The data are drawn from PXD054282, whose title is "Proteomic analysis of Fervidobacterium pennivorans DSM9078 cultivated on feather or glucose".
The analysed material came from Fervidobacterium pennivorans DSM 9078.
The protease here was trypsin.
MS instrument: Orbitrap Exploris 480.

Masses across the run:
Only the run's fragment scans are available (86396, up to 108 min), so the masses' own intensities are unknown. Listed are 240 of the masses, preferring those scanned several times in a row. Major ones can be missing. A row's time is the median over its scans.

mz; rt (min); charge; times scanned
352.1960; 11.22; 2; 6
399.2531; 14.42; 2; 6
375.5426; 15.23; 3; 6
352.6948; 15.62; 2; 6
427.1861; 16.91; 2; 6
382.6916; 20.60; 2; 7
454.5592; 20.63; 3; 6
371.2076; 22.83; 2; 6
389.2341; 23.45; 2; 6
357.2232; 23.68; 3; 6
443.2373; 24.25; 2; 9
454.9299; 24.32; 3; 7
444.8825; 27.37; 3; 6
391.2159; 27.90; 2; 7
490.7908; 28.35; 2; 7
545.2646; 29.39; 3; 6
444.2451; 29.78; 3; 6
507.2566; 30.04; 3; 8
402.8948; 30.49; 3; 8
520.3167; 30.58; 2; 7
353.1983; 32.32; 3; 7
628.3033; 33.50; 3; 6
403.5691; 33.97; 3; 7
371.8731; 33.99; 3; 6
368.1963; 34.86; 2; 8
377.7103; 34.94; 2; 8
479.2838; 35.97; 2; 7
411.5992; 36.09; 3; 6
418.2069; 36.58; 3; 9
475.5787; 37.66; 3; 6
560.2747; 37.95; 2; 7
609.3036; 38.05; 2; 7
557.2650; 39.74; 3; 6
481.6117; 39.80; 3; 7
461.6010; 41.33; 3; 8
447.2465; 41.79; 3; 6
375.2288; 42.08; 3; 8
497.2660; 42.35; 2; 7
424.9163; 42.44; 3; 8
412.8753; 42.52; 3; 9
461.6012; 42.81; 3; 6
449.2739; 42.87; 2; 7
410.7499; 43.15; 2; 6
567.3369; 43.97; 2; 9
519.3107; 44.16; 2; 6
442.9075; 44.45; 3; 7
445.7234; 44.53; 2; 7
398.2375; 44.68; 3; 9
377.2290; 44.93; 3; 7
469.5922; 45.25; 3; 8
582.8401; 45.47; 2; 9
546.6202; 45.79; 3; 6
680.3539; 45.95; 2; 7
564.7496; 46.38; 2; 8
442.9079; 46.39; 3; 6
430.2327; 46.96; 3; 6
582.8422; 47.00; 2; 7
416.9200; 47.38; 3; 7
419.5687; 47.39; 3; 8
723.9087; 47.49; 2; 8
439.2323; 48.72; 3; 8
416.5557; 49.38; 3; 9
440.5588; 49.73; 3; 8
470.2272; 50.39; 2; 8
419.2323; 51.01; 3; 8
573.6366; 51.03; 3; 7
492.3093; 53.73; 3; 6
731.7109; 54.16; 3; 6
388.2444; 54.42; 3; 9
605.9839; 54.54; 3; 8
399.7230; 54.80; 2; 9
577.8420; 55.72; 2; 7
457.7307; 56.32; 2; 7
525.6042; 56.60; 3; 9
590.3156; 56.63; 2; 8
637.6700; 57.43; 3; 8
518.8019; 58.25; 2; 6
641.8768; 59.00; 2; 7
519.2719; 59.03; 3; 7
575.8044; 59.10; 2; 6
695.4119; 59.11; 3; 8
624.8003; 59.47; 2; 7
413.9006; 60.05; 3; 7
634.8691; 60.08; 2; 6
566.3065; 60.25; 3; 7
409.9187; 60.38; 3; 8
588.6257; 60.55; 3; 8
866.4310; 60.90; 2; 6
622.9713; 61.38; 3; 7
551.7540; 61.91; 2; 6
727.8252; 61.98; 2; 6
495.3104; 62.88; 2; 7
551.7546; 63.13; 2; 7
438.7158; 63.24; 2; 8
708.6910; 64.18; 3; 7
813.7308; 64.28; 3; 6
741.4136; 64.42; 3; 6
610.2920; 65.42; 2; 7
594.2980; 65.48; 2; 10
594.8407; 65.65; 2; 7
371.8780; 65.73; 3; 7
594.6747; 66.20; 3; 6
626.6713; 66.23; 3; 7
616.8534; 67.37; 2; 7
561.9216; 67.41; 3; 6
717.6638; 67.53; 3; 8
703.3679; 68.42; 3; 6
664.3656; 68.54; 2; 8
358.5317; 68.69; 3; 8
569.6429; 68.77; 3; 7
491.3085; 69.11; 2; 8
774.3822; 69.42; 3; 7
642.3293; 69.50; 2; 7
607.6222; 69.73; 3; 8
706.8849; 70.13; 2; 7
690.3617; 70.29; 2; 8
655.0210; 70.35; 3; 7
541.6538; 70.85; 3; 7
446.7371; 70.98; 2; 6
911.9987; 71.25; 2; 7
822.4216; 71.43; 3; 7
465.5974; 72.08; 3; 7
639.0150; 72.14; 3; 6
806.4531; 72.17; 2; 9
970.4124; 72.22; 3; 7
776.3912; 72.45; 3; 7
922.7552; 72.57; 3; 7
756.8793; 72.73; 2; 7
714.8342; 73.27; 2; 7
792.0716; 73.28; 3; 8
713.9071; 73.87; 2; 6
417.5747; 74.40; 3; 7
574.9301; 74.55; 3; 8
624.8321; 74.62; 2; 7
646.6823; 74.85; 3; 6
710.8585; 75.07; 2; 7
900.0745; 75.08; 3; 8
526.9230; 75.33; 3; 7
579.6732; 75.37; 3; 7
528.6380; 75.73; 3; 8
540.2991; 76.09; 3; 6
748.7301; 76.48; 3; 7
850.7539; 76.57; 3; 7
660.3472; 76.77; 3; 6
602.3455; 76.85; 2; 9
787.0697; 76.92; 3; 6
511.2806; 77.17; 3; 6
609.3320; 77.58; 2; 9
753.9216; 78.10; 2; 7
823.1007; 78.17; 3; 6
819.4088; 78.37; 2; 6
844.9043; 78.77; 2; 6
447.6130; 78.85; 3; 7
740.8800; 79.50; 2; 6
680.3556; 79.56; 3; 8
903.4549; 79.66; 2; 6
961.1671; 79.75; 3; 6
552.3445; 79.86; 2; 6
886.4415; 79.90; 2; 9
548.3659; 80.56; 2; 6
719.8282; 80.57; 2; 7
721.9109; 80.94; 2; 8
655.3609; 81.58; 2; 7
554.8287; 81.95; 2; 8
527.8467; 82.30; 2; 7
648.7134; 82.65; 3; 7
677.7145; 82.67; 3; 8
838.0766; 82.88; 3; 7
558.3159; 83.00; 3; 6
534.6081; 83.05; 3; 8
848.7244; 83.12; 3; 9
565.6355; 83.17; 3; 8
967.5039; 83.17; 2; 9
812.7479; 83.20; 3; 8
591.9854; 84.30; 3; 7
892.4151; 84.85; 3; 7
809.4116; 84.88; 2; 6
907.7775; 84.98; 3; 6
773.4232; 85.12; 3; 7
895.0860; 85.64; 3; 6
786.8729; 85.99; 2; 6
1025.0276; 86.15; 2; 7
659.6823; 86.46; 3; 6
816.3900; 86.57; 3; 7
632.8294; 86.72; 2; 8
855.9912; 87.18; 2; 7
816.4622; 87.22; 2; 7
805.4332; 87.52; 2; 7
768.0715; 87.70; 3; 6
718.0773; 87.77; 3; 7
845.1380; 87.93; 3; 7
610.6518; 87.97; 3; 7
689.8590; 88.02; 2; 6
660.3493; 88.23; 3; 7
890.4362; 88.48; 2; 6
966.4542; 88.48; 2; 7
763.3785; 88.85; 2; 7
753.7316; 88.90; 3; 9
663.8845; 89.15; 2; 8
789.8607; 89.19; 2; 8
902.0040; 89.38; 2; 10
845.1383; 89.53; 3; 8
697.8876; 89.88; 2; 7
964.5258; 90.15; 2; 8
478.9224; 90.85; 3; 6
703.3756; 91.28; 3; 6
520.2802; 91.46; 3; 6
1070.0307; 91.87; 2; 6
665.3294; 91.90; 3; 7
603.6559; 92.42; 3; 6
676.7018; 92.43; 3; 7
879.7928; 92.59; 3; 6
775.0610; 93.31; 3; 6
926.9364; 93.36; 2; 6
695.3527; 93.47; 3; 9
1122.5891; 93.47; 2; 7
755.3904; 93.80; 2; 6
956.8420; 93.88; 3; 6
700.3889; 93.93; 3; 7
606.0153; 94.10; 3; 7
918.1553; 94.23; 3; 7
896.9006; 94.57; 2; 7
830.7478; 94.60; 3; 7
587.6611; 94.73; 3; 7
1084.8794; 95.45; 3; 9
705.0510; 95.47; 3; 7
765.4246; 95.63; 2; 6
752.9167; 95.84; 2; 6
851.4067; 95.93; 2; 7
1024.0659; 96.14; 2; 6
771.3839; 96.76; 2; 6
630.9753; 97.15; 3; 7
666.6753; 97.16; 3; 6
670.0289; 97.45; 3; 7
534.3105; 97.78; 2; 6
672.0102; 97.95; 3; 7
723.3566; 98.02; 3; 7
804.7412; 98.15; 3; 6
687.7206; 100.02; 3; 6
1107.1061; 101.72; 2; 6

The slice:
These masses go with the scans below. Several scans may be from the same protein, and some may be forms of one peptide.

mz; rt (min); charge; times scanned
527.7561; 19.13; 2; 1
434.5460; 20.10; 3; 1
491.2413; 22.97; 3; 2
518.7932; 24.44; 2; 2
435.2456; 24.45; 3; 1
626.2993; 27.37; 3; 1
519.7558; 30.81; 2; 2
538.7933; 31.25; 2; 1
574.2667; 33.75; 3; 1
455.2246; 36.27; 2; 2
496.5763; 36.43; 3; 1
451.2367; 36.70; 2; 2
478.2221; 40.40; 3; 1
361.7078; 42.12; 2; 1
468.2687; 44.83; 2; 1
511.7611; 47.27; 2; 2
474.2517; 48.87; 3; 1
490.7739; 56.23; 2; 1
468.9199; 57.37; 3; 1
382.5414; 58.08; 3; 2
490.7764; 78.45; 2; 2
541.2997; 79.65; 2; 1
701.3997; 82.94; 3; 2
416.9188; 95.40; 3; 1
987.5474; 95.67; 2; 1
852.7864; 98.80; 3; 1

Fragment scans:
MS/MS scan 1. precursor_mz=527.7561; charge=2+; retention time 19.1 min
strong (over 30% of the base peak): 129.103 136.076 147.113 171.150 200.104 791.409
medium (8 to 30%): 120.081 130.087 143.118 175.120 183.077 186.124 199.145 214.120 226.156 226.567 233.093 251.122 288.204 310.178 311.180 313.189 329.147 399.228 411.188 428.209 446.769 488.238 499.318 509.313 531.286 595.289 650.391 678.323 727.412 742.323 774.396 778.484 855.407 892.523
Peaks accounted for: 175.120 -> y1, 595.289 -> y5, 742.323 -> y6, 855.407 -> y7, 428.209 -> y7 2+, 200.104 -> b2, 313.189 -> b3, 531.286 -> y5-CH4SO, 678.323 -> y6-CH4SO, 791.409 -> y7-CH4SO, 183.077 -> b2-NH3
Candidate peptides:
* AQLM(ox)SVM(ox)SR - 99%

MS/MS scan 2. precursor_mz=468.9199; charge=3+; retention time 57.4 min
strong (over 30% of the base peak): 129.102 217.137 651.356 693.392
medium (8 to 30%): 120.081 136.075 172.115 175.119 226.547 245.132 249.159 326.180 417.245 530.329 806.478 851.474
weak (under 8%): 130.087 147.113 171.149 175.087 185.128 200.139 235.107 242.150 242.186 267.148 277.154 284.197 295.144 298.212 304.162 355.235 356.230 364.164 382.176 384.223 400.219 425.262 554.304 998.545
Peaks accounted for: 175.119 -> y1, 425.262 -> y3, 554.304 -> y4, 651.356 -> y5, 326.180 -> y5 2+, 851.474 -> y7, 998.545 -> y8, 120.081 -> immonium F
Candidate peptides:
* MKFFSLPEHIR - 99%
Probable co-eluting peptide: MIYIIER (2+, m/z 469.26): 245.132 -> b2, 304.162 -> y2, 417.245 -> y3, 530.329 -> y4, 693.392 -> y5, 806.478 -> y6

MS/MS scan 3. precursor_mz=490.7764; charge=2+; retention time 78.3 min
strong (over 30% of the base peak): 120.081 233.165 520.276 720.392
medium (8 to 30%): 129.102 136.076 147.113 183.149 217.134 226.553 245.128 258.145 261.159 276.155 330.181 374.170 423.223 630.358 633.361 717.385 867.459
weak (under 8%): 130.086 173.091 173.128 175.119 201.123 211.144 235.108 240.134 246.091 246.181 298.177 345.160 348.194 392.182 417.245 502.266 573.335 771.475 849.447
Peaks accounted for: 147.113 -> y1, 276.155 -> y2, 423.223 -> y3, 520.276 -> y4, 633.361 -> y5, 720.392 -> y6, 867.459 -> y7, 261.159 -> b2, 348.194 -> b3, 129.102 -> y1-H2O, 130.086 -> y1-NH3, 258.145 -> y2-H2O, 502.266 -> y4-H2O, 849.447 -> y7-H2O, 330.181 -> b3-H2O, 233.165 -> a2, 173.128 -> internal SL-CO, 183.149 -> internal LP-CO, 201.123 -> internal SL, 211.144 -> internal LP, 217.134 -> internal PF-CO, 235.108 -> internal FS, 245.128 -> internal PF, 298.177 -> internal SLP, 374.170 -> internal PFE, 120.081 -> immonium F
Candidate peptides:
* IFSLPFEK - 99%

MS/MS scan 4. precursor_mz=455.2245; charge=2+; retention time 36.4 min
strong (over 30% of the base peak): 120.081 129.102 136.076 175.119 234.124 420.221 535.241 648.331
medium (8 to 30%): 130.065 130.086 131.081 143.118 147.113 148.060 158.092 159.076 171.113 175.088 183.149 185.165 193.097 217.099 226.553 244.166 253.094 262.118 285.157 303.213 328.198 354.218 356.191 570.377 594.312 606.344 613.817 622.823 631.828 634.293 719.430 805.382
Peaks accounted for: 175.119 -> y1, 420.221 -> y4, 535.241 -> y5, 648.331 -> y6, 262.118 -> b2, 158.092 -> y1-NH3, 234.124 -> a2, 120.081 -> immonium F
Candidate peptides:
* NFLDSSAR - 98%

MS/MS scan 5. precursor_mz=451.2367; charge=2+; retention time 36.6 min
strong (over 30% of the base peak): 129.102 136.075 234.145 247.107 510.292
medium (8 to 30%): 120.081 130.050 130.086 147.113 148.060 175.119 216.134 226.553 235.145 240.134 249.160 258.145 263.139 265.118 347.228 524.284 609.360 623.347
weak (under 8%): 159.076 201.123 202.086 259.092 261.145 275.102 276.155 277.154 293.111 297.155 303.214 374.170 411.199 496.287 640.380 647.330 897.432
Peaks accounted for: 147.113 -> y1, 234.145 -> y2, 347.228 -> y3, 510.292 -> y4, 609.360 -> y5, 293.111 -> b2, 129.102 -> y1-H2O, 130.086 -> y1-NH3, 216.134 -> y2-H2O, 275.102 -> b2-H2O, 374.170 -> b3-H2O, 265.118 -> a2, 201.123 -> internal LS, 235.145 -> internal YV-CO, 249.160 -> internal YL-CO, 263.139 -> internal YV, 277.154 -> internal YL, 136.075 -> immonium Y
Candidate peptides:
* EYVYLSK - 99%

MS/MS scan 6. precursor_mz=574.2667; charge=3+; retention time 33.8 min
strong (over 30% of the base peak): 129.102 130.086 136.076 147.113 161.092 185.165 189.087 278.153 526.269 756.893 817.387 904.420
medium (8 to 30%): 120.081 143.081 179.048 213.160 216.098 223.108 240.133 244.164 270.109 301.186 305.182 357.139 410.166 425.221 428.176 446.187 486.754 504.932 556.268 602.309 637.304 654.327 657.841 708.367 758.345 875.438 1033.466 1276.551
Peaks accounted for: 147.113 -> y1, 278.153 -> y2, 425.221 -> y3, 526.269 -> y4, 654.327 -> y5, 817.387 -> y6, 904.420 -> y7, 1033.466 -> y8, 1276.551 -> y10, 189.087 -> b2, 129.102 -> y1-H2O, 130.086 -> y1-NH3, 637.304 -> y5-NH3, 758.345 -> y12-NH3 2+, 161.092 -> a2, 216.098 -> internal SQ, 120.081 -> immonium F, 136.076 -> immonium Y
Candidate peptides:
* TSQKDQESYQTFMK - 99%

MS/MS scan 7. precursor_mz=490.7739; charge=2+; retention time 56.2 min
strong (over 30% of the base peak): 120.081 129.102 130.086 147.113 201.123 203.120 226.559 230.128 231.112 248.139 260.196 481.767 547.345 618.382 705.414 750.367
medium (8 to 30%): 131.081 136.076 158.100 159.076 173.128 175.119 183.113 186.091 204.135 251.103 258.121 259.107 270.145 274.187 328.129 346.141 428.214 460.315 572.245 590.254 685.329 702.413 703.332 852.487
Peaks accounted for: 147.113 -> y1, 260.196 -> y2, 460.315 -> y4, 547.345 -> y5, 618.382 -> y6, 705.414 -> y7, 852.487 -> y8, 129.102 -> y1-H2O, 130.086 -> y1-NH3, 258.121 -> b2-H2O, 259.107 -> b2-NH3, 346.141 -> b3-NH3, 590.254 -> b6-H2O, 248.139 -> a2, 481.767 -> precursor-H2O 2+, 131.081 -> internal SA-CO, 159.076 -> internal SA, 173.128 -> internal SL-CO, 183.113 -> internal SL-H2O, 201.123 -> internal SL, 120.081 -> immonium F
Candidate peptides:
* QFSASSLLK - 99%

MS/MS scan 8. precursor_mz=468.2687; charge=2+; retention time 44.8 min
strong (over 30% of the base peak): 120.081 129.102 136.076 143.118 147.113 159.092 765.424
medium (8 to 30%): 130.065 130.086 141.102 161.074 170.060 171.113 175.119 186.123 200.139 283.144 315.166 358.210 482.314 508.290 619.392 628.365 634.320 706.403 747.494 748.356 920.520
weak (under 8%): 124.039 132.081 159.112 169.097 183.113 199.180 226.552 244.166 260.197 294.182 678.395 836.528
Peaks accounted for: 175.119 -> y1, 508.290 -> y4, 678.395 -> y6, 765.424 -> y7, 171.113 -> b2, 315.166 -> b4, 143.118 -> a2, 136.076 -> immonium Y
Candidate peptides:
* AVSGIYLGR - 99%

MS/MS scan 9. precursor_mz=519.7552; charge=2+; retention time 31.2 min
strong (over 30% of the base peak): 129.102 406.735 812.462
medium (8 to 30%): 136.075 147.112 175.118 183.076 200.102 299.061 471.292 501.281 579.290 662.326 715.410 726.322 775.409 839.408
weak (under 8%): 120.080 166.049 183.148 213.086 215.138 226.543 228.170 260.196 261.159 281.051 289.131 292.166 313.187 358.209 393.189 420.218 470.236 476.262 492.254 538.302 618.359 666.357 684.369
Compared with scan 1, this peptide measures about 16.00 Da lighter. Recurring here: scan 1's b2, b3 and y1. Shifted by that mass: scan 1's y5 to 579.290, y6 to 726.322, y7 to 839.408.
Peaks accounted for: 175.118 -> y1, 393.189 -> y3, 492.254 -> y4, 579.290 -> y5, 726.322 -> y6, 839.408 -> y7, 200.102 -> b2, 313.187 -> b3, 662.326 -> y6-CH4SO, 775.409 -> y7-CH4SO, 183.076 -> b2-NH3
Candidate peptides:
* AQLM(ox)SVMSR - 99%

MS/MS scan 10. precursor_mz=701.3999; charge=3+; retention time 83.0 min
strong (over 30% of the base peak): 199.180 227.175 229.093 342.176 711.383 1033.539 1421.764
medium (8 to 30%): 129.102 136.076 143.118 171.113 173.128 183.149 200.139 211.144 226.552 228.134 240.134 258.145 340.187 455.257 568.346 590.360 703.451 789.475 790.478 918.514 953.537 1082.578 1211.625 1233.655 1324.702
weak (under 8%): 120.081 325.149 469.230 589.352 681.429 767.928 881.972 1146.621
Peaks accounted for: 590.360 -> y5, 703.451 -> y6, 790.478 -> y7, 953.537 -> y8, 1082.578 -> y9, 1211.625 -> y10, 1324.702 -> y11, 1421.764 -> y12, 711.383 -> y12 2+, 767.928 -> y13 2+, 881.972 -> y15 2+, 227.175 -> b2, 568.346 -> b5, 681.429 -> b6, 129.102 -> y1-H2O, 200.139 -> y3-NH3 2+, 199.180 -> a2, 183.149 -> internal IP-CO, 211.144 -> internal IP, 228.134 -> internal IN, 229.093 -> internal NN, 340.187 -> internal PIE, 342.176 -> internal INN, 455.257 -> internal LINN, 469.230 -> internal PIEE, 136.076 -> immonium Y
Candidate peptides:
* ILINNIPIEEYSLSSLRK - 99%
Probable co-eluting peptide: GISIDESISILEK (2+, m/z 702.38): 171.113 -> b2, 258.145 -> b3, 589.352 -> y5, 789.475 -> y7, 918.514 -> y8, 1033.539 -> y9, 1146.621 -> y10, 1233.655 -> y11

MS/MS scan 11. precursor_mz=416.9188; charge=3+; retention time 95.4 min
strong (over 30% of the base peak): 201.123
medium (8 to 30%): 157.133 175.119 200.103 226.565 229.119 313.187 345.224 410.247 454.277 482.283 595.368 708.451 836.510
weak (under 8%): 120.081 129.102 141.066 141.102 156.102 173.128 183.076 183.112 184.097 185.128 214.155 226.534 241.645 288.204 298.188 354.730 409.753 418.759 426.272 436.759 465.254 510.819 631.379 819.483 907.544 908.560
Peaks accounted for: 175.119 -> y1, 288.204 -> y2, 345.224 -> y3, 482.283 -> y4, 241.645 -> y4 2+, 595.368 -> y5, 298.188 -> y5 2+, 708.451 -> y6, 354.730 -> y6 2+, 836.510 -> y7, 418.759 -> y7 2+, 907.544 -> y8, 454.277 -> y8 2+, 510.819 -> y9 2+, 229.119 -> b2, 465.254 -> y4-NH3, 819.483 -> y7-NH3, 410.247 -> y7-NH3 2+, 201.123 -> a2, 157.133 -> internal LA-CO, 185.128 -> internal LA, 200.103 -> internal AQ, 313.187 -> internal LAQ, 426.272 -> internal ILAQ
Candidate peptides:
* DILAQLLHGIR - 99%

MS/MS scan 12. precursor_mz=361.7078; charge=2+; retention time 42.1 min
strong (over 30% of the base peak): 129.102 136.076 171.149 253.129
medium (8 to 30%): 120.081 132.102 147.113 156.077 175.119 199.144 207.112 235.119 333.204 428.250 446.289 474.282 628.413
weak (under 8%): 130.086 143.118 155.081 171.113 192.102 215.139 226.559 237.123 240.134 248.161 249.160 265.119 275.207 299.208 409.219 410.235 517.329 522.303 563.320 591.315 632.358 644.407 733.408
Peaks accounted for: -
Candidate peptides: unknown

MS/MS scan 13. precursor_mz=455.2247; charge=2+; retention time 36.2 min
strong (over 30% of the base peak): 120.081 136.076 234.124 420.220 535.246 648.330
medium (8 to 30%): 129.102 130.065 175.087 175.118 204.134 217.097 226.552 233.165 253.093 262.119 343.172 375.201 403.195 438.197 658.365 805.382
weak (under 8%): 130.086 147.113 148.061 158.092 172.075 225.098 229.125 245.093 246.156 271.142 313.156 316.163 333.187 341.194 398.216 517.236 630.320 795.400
The same precursor as scan 4 and at about the same time. Recurring here: that scan's b2, y1, y4, y5 and y6.
Peaks accounted for: 175.118 -> y1, 246.156 -> y2, 333.187 -> y3, 420.220 -> y4, 535.246 -> y5, 648.330 -> y6, 795.400 -> y7, 262.119 -> b2, 375.201 -> b3, 158.092 -> y1-NH3, 316.163 -> y3-NH3, 403.195 -> y4-NH3, 517.236 -> y5-H2O, 630.320 -> y6-H2O, 245.093 -> b2-NH3, 234.124 -> a2, 120.081 -> immonium F
Candidate peptides:
* NFLDSSAR - 99%

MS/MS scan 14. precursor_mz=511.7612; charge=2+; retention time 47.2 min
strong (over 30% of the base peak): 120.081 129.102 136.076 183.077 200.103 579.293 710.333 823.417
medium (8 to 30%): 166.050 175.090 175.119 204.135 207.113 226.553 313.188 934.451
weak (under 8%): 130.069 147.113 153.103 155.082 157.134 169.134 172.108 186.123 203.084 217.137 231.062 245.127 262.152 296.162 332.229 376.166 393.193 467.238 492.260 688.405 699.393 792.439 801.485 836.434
Relative to scan 9, this peptide measures about 15.99 Da lighter. The peaks in common include that scan's b2, b3, y1, y3, y4 and y5. Moved by the same mass: that scan's y6 to 710.333, y7 to 823.417.
Peaks accounted for: 175.119 -> y1, 262.152 -> y2, 393.193 -> y3, 492.260 -> y4, 579.293 -> y5, 710.333 -> y6, 823.417 -> y7, 200.103 -> b2, 313.188 -> b3, 245.127 -> y2-NH3, 376.166 -> y3-NH3, 934.451 -> y8-NH3, 467.238 -> y8-H2O 2+, 183.077 -> b2-NH3, 296.162 -> b3-NH3, 172.108 -> a2
Candidate peptides:
* AQLMSVMSR - 99%

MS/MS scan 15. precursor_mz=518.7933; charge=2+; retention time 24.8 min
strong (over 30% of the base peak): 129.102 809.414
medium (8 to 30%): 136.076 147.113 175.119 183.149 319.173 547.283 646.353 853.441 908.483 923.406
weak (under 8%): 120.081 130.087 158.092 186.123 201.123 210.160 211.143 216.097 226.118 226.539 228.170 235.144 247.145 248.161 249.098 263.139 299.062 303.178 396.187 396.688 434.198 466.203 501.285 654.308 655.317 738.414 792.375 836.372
Peaks accounted for: 175.119 -> y1, 319.173 -> y3, 434.198 -> y4, 547.283 -> y5, 646.353 -> y6, 809.414 -> y7, 908.483 -> y8, 228.170 -> b2, 158.092 -> y1-NH3, 210.160 -> b2-H2O, 211.143 -> b2-NH3, 235.144 -> internal VY-CO, 263.139 -> internal VY, 136.076 -> immonium Y
Candidate peptides:
* KVYVLDSGR - 99%

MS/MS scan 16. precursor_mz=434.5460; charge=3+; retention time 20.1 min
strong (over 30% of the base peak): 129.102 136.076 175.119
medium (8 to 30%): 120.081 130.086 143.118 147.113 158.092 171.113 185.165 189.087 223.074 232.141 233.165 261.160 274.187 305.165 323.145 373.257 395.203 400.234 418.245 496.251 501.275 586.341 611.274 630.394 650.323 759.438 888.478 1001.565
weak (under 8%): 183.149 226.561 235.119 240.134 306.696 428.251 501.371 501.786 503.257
Peaks accounted for: 175.119 -> y1, 232.141 -> y2, 395.203 -> y3, 496.251 -> y4, 611.274 -> y5, 323.145 -> b3, 158.092 -> a2, 136.076 -> immonium Y
Candidate peptides:
* ANHPLGTDTYGR - 99%

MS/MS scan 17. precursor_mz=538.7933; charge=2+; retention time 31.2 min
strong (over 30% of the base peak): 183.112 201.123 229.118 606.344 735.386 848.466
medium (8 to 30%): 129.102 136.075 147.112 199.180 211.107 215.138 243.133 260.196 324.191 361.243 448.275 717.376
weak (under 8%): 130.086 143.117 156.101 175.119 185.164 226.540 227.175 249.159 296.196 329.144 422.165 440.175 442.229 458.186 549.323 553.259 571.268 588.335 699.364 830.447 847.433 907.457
Peaks accounted for: 147.112 -> y1, 260.196 -> y2, 361.243 -> y3, 448.275 -> y4, 549.323 -> y5, 606.344 -> y6, 735.386 -> y7, 848.466 -> y8, 229.118 -> b2, 129.102 -> y1-H2O, 130.086 -> y1-NH3, 588.335 -> y6-H2O, 717.376 -> y7-H2O, 211.107 -> b2-H2O, 324.191 -> b3-H2O, 201.123 -> a2, 215.138 -> internal TL, 243.133 -> internal IE
Candidate peptides:
* EVIEGTSTLK - 99%

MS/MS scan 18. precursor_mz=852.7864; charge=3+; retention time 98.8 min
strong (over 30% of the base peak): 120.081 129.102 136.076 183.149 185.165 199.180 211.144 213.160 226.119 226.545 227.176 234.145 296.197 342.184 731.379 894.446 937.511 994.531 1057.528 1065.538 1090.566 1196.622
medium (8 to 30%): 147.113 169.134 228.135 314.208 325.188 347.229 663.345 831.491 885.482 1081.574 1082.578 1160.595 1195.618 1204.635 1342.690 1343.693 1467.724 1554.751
Peaks accounted for: 885.482 -> y7, 1057.528 -> y9, 1467.724 -> y13, 1554.751 -> y14, 1065.538 -> y19 2+, 227.176 -> b2, 314.208 -> b3, 894.446 -> y16-NH3 2+, 296.197 -> b3-H2O, 199.180 -> a2, 663.345 -> internal PLDHLS, 120.081 -> immonium F, 136.076 -> immonium Y
Candidate peptides:
* LLSLPLDHLSPQNAGDYLSVFTR - 90%

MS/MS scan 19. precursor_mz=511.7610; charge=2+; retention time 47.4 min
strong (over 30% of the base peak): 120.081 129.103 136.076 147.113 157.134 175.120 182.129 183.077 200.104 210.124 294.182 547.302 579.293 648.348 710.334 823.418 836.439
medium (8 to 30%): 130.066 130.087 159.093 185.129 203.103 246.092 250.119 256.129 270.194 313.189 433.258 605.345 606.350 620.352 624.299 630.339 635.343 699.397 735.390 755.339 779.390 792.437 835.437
The same precursor as scan 14 and at about the same time. Recurring here: scan 14's b2, b3, y1, y5, y6 and y7.
Peaks accounted for: 175.120 -> y1, 579.293 -> y5, 710.334 -> y6, 823.418 -> y7, 200.104 -> b2, 313.189 -> b3, 183.077 -> b2-NH3
Candidate peptides:
* AQLMSVMSR - 99%
Probable co-eluting peptide: RLYNTMMNTDFK (3+, m/z 511.91): 147.113 -> y1, 270.194 -> b2, 294.182 -> y2, 433.258 -> b3, 547.302 -> b4, 624.299 -> y5, 648.348 -> b5, 755.339 -> y6, 779.390 -> b6

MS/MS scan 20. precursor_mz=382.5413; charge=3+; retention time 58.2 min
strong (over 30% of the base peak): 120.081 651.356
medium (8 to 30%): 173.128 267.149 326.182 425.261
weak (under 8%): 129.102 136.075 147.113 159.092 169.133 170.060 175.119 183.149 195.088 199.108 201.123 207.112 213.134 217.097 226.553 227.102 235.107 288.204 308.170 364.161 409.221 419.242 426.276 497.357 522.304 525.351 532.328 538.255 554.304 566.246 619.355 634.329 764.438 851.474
Relative to scan 2, this peptide measures about 259.14 Da lighter. The peaks in common include that scan's y1, y3, y4, y5, y5 2+ and y7.
Peaks accounted for: 175.119 -> y1, 288.204 -> y2, 425.261 -> y3, 213.134 -> y3 2+, 554.304 -> y4, 651.356 -> y5, 326.182 -> y5 2+, 764.438 -> y6, 851.474 -> y7, 634.329 -> y5-NH3, 364.161 -> b3-H2O, 267.149 -> a2, 173.128 -> internal SL-CO, 199.108 -> internal PE-CO, 201.123 -> internal SL, 207.112 -> internal FS-CO, 217.097 -> internal FS-H2O, 227.102 -> internal PE, 235.107 -> internal FS, 120.081 -> immonium F
Candidate peptides:
* FFSLPEHIR - 99%
Probable co-eluting peptide: GRIVVPIFSR (3+, m/z 381.90): 409.221 -> y3, 522.304 -> y4, 525.351 -> b5, 619.355 -> y5

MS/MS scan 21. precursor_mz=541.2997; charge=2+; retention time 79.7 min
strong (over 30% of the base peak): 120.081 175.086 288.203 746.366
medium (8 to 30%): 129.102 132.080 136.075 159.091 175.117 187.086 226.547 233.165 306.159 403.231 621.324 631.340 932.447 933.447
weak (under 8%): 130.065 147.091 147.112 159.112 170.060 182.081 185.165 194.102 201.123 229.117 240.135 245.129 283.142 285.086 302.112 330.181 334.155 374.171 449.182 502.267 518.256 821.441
Peaks accounted for: 621.324 -> y5, 821.441 -> y7, 330.181 -> b3-H2O, 233.165 -> a2, 374.171 -> internal PFE, 502.267 -> internal PFEK, 120.081 -> immonium F
Candidate peptides:
* IFSLPFEKT - 35%
* something else - 65%

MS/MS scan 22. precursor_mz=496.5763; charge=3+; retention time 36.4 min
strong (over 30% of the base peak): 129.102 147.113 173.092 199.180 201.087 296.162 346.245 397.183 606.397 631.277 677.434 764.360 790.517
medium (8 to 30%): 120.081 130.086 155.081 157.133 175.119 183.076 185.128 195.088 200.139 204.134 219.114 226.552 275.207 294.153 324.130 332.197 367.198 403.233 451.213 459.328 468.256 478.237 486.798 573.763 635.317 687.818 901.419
Peaks accounted for: 175.119 -> y1, 635.317 -> y5, 764.360 -> y6, 901.419 -> y7, 451.213 -> y7 2+, 573.763 -> y10 2+, 631.277 -> y11 2+, 687.818 -> y12 2+, 199.180 -> a2
Candidate peptides:
* ILDSGTHEELMSR - 99%
Probable co-eluting peptide: EALAFIAKK (2+, m/z 495.80): 147.113 -> y1, 201.087 -> b2, 275.207 -> y2, 346.245 -> y3, 459.328 -> y4, 606.397 -> y5, 677.434 -> y6, 790.517 -> y7

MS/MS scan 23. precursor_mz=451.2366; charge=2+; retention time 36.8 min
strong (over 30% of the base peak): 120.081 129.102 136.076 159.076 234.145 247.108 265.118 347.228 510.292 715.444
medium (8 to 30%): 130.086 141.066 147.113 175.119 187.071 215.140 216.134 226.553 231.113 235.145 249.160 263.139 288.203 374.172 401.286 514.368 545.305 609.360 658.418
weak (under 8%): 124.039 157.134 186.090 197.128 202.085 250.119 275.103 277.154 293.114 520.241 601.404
The same precursor as scan 5 and at about the same time. The peaks in common include that scan's b2, y1, y2, y3, y4 and y5.
Peaks accounted for: 147.113 -> y1, 234.145 -> y2, 347.228 -> y3, 510.292 -> y4, 609.360 -> y5, 293.114 -> b2, 129.102 -> y1-H2O, 130.086 -> y1-NH3, 216.134 -> y2-H2O, 275.103 -> b2-H2O, 374.172 -> b3-H2O, 265.118 -> a2, 235.145 -> internal YV-CO, 249.160 -> internal YL-CO, 263.139 -> internal YV, 277.154 -> internal YL, 136.076 -> immonium Y
Candidate peptides:
* EYVYLSK - 99%

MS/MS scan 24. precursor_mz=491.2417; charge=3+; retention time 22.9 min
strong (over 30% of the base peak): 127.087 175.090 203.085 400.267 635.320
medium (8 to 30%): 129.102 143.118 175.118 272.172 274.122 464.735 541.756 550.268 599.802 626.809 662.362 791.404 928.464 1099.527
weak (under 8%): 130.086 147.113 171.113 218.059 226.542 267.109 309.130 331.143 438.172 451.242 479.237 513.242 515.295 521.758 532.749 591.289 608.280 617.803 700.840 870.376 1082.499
Peaks accounted for: -
Candidate peptides: unassigned

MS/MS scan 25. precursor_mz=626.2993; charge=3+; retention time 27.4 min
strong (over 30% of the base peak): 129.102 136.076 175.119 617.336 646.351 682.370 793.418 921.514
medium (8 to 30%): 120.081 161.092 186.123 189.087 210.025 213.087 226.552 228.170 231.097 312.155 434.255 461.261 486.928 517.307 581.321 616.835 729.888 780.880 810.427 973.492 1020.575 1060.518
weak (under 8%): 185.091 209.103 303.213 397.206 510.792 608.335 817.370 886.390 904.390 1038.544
Against scan 6, the neutral mass is about 156.10 Da heavier. The peaks in common include that scan's b2. Shifted by that mass: that scan's y1 to 303.213 (y2 here), y2 to 434.255 (y3 here), y3 to 581.321 (y4 here), y4 to 682.370 (y5 here), y5 to 810.427 (y6 here).
Peaks accounted for: 175.119 -> y1, 303.213 -> y2, 434.255 -> y3, 581.321 -> y4, 682.370 -> y5, 810.427 -> y6, 973.492 -> y7, 1060.518 -> y8, 780.880 -> y12 2+, 189.087 -> b2, 817.370 -> b7, 904.390 -> b8, 397.206 -> y6-NH3 2+, 886.390 -> b8-H2O, 161.092 -> a2, 120.081 -> immonium F, 136.076 -> immonium Y
Candidate peptides:
* TSQKDQESYQTFMKR - 99%

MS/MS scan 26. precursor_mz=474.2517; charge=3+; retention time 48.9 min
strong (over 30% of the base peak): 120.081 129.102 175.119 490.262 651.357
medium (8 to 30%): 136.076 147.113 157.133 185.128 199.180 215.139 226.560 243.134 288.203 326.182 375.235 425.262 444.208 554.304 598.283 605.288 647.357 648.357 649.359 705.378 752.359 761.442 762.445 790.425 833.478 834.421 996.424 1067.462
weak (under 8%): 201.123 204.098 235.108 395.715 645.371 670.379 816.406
Relative to scan 2, the neutral mass is about 16.00 Da heavier. Shared peaks include scan 2's y1, y3, y4, y5 and y5 2+.
Peaks accounted for: 175.119 -> y1, 288.203 -> y2, 425.262 -> y3, 554.304 -> y4, 651.357 -> y5, 326.182 -> y5 2+, 120.081 -> immonium F
Candidate peptides:
* M(ox)KFFSLPEHIR - 98%

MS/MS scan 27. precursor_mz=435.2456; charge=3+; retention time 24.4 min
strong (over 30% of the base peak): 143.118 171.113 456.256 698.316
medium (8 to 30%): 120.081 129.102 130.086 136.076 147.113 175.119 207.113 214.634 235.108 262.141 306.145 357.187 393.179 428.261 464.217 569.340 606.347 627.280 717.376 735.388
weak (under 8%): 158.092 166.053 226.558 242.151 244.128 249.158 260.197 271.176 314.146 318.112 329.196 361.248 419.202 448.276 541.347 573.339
Relative to scan 17, the neutral mass is about 227.14 Da heavier. Shared peaks include that scan's y1, y2, y3, y4, y6 and y7. Shifted by that mass: that scan's b2 to 456.256 (b4 here).
Peaks accounted for: 147.113 -> y1, 260.197 -> y2, 361.248 -> y3, 448.276 -> y4, 606.347 -> y6, 735.388 -> y7, 357.187 -> b3, 456.256 -> b4, 569.340 -> b5, 129.102 -> y1-H2O, 130.086 -> y1-NH3, 717.376 -> y7-H2O, 329.196 -> a3, 428.261 -> a4, 541.347 -> a5
Candidate peptides:
* AREVIEGTSTLK - 99%
Probable co-eluting peptide: AVAYAMDK (2+, m/z 434.71): 171.113 -> b2, 242.151 -> b3, 262.141 -> y2, 393.179 -> y3, 464.217 -> y4, 627.280 -> y5, 698.316 -> y6

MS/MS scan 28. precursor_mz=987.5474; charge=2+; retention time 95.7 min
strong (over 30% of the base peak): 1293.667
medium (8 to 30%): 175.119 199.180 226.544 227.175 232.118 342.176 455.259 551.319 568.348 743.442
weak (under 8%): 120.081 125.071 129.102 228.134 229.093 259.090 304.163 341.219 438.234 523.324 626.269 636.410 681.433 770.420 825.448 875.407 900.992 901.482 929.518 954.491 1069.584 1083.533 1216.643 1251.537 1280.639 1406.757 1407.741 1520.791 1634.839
Compared with scan 10, the neutral mass is about 128.10 Da lighter. Recurring here: scan 10's b2, b5 and b6. Shifted by that mass: that scan's y8 to 825.448 (y7 here), y9 to 954.491 (y8 here), y10 to 1083.533 (y9 here), y12 to 1293.667 (y11 here).
Peaks accounted for: 175.119 -> y1, 825.448 -> y7, 954.491 -> y8, 1083.533 -> y9, 1293.667 -> y11, 1406.757 -> y12, 1520.791 -> y13, 1634.839 -> y14, 227.175 -> b2, 568.348 -> b5, 681.433 -> b6, 551.319 -> b5-NH3, 199.180 -> a2, 228.134 -> internal IN, 229.093 -> internal NN, 259.090 -> internal EE, 341.219 -> internal LIN, 342.176 -> internal INN, 455.259 -> internal LINN
Candidate peptides:
* ILINNIPIEEYSLSSLR - 99%

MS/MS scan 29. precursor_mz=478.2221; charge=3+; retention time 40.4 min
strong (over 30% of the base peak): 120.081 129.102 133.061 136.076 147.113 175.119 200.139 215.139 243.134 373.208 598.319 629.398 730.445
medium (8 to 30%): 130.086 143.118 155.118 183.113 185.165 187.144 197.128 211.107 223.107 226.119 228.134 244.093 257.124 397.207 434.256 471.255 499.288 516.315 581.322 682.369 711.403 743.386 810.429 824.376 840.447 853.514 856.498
Compared with scan 25, this peptide measures about 444.23 Da lighter. The peaks in common include scan 25's y1, y3, y4, y5 and y6.
Peaks accounted for: 175.119 -> y1, 434.256 -> y3, 581.322 -> y4, 682.369 -> y5, 810.429 -> y6, 244.093 -> b2, 397.207 -> y6-NH3 2+, 120.081 -> immonium F, 136.076 -> immonium Y
Candidate peptides:
* DQESYQTFMKR - 99%

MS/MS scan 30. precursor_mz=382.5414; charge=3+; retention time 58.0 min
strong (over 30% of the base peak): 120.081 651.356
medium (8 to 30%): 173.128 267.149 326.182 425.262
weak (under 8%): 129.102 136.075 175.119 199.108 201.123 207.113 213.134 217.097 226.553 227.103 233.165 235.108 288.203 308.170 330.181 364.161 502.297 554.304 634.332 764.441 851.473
The same precursor as scan 20 and at about the same time. The peaks in common include that scan's y2, y3, y3 2+, y4, y5, y5 2+, y6 and y7.
Peaks accounted for: 175.119 -> y1, 288.203 -> y2, 425.262 -> y3, 213.134 -> y3 2+, 554.304 -> y4, 651.356 -> y5, 326.182 -> y5 2+, 764.441 -> y6, 851.473 -> y7, 634.332 -> y5-NH3, 364.161 -> b3-H2O, 267.149 -> a2, 173.128 -> internal SL-CO, 199.108 -> internal PE-CO, 201.123 -> internal SL, 207.113 -> internal FS-CO, 217.097 -> internal FS-H2O, 227.103 -> internal PE, 235.108 -> internal FS, 120.081 -> immonium F
Candidate peptides:
* FFSLPEHIR - 99%

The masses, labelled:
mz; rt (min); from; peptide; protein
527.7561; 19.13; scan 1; AQLM(ox)SVM(ox)SR; ABC-type dipeptide/oligopeptide/nickel transport system, permease component (H9UAK4)
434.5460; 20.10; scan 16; ANHPLGTDTYGR; ABC-type dipeptide/oligopeptide/nickel transport system, permease component (H9UAK4)
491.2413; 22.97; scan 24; not assigned; -
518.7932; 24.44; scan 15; KVYVLDSGR; ABC-type multidrug transport system, ATPase and permease component (H9UCD5)
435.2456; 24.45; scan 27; AREVIEGTSTLK; ABC-type multidrug transport system, ATPase and permease component (H9UCD5)
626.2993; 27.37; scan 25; TSQKDQESYQTFMKR; ABC-type multidrug transport system, ATPase and permease component (H9UCD5)
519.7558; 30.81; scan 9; AQLM(ox)SVMSR; ABC-type dipeptide/oligopeptide/nickel transport system, permease component (H9UAK4)
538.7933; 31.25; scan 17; EVIEGTSTLK; ABC-type multidrug transport system, ATPase and permease component (H9UCD5)
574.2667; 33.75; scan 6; TSQKDQESYQTFMK; ABC-type multidrug transport system, ATPase and permease component (H9UCD5)
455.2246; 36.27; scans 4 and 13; NFLDSSAR; ABC-type multidrug transport system, ATPase and permease component (H9UCD5)
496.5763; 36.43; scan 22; ILDSGTHEELMSR; ABC-type multidrug transport system, ATPase and permease component (H9UCD5)
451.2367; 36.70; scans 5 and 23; EYVYLSK; ABC-type dipeptide/oligopeptide/nickel transport system, permease component (H9UAK4)
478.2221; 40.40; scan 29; DQESYQTFMKR; ABC-type multidrug transport system, ATPase and permease component (H9UCD5)
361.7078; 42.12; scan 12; not assigned; -
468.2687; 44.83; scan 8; AVSGIYLGR; ABC-type multidrug transport system, ATPase and permease component (H9UCD5)
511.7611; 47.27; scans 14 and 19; AQLMSVMSR; ABC-type dipeptide/oligopeptide/nickel transport system, permease component (H9UAK4)
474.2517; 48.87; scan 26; M(ox)KFFSLPEHIR; ABC-type multidrug transport system, ATPase and permease component (H9UCD5)
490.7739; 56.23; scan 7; QFSASSLLK; ABC-type multidrug transport system, ATPase and permease component (H9UCD5)
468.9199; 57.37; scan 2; MKFFSLPEHIR; ABC-type multidrug transport system, ATPase and permease component (H9UCD5)
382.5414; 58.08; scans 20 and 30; FFSLPEHIR; ABC-type multidrug transport system, ATPase and permease component (H9UCD5)
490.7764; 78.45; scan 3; IFSLPFEK; ABC-type multidrug transport system, ATPase and permease component (H9UCD5)
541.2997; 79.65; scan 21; IFSLPFEKT (only a guess); ABC-type multidrug transport system, ATPase and permease component (H9UCD5), if the peptide is right
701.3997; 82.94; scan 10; ILINNIPIEEYSLSSLRK; ABC-type multidrug transport system, ATPase and permease component (H9UCD5)
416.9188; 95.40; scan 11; DILAQLLHGIR; ABC-type dipeptide/oligopeptide/nickel transport system, permease component (H9UAK4)
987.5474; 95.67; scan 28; ILINNIPIEEYSLSSLR; ABC-type multidrug transport system, ATPase and permease component (H9UCD5)
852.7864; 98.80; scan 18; LLSLPLDHLSPQNAGDYLSVFTR; ABC-type multidrug transport system, ATPase and permease component (H9UCD5)

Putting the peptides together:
- Scans 1, 5, 9, 11, 14, 16, 19 and 23: 4 peptides of ABC-type dipeptide/oligopeptide/nickel transport system, permease component (Ferpe_0407, H9UAK4). These scans cover residues 53-75 and 159-174 of its 280 residues.
- Scans 2, 3, 4, 6, 7, 8, 10, 13, 15, 17, 18, 20, 22, 25, 26, 27, 28, 29 and 30: 16 peptides of ABC-type multidrug transport system, ATPase and permease component (Ferpe_1072, H9UCD5). These scans cover residues 1-11, 107-129, 134-142, 191-234, 320-327, 395-412 and 537-558 of its 573 residues. Scan 21 may belong here too.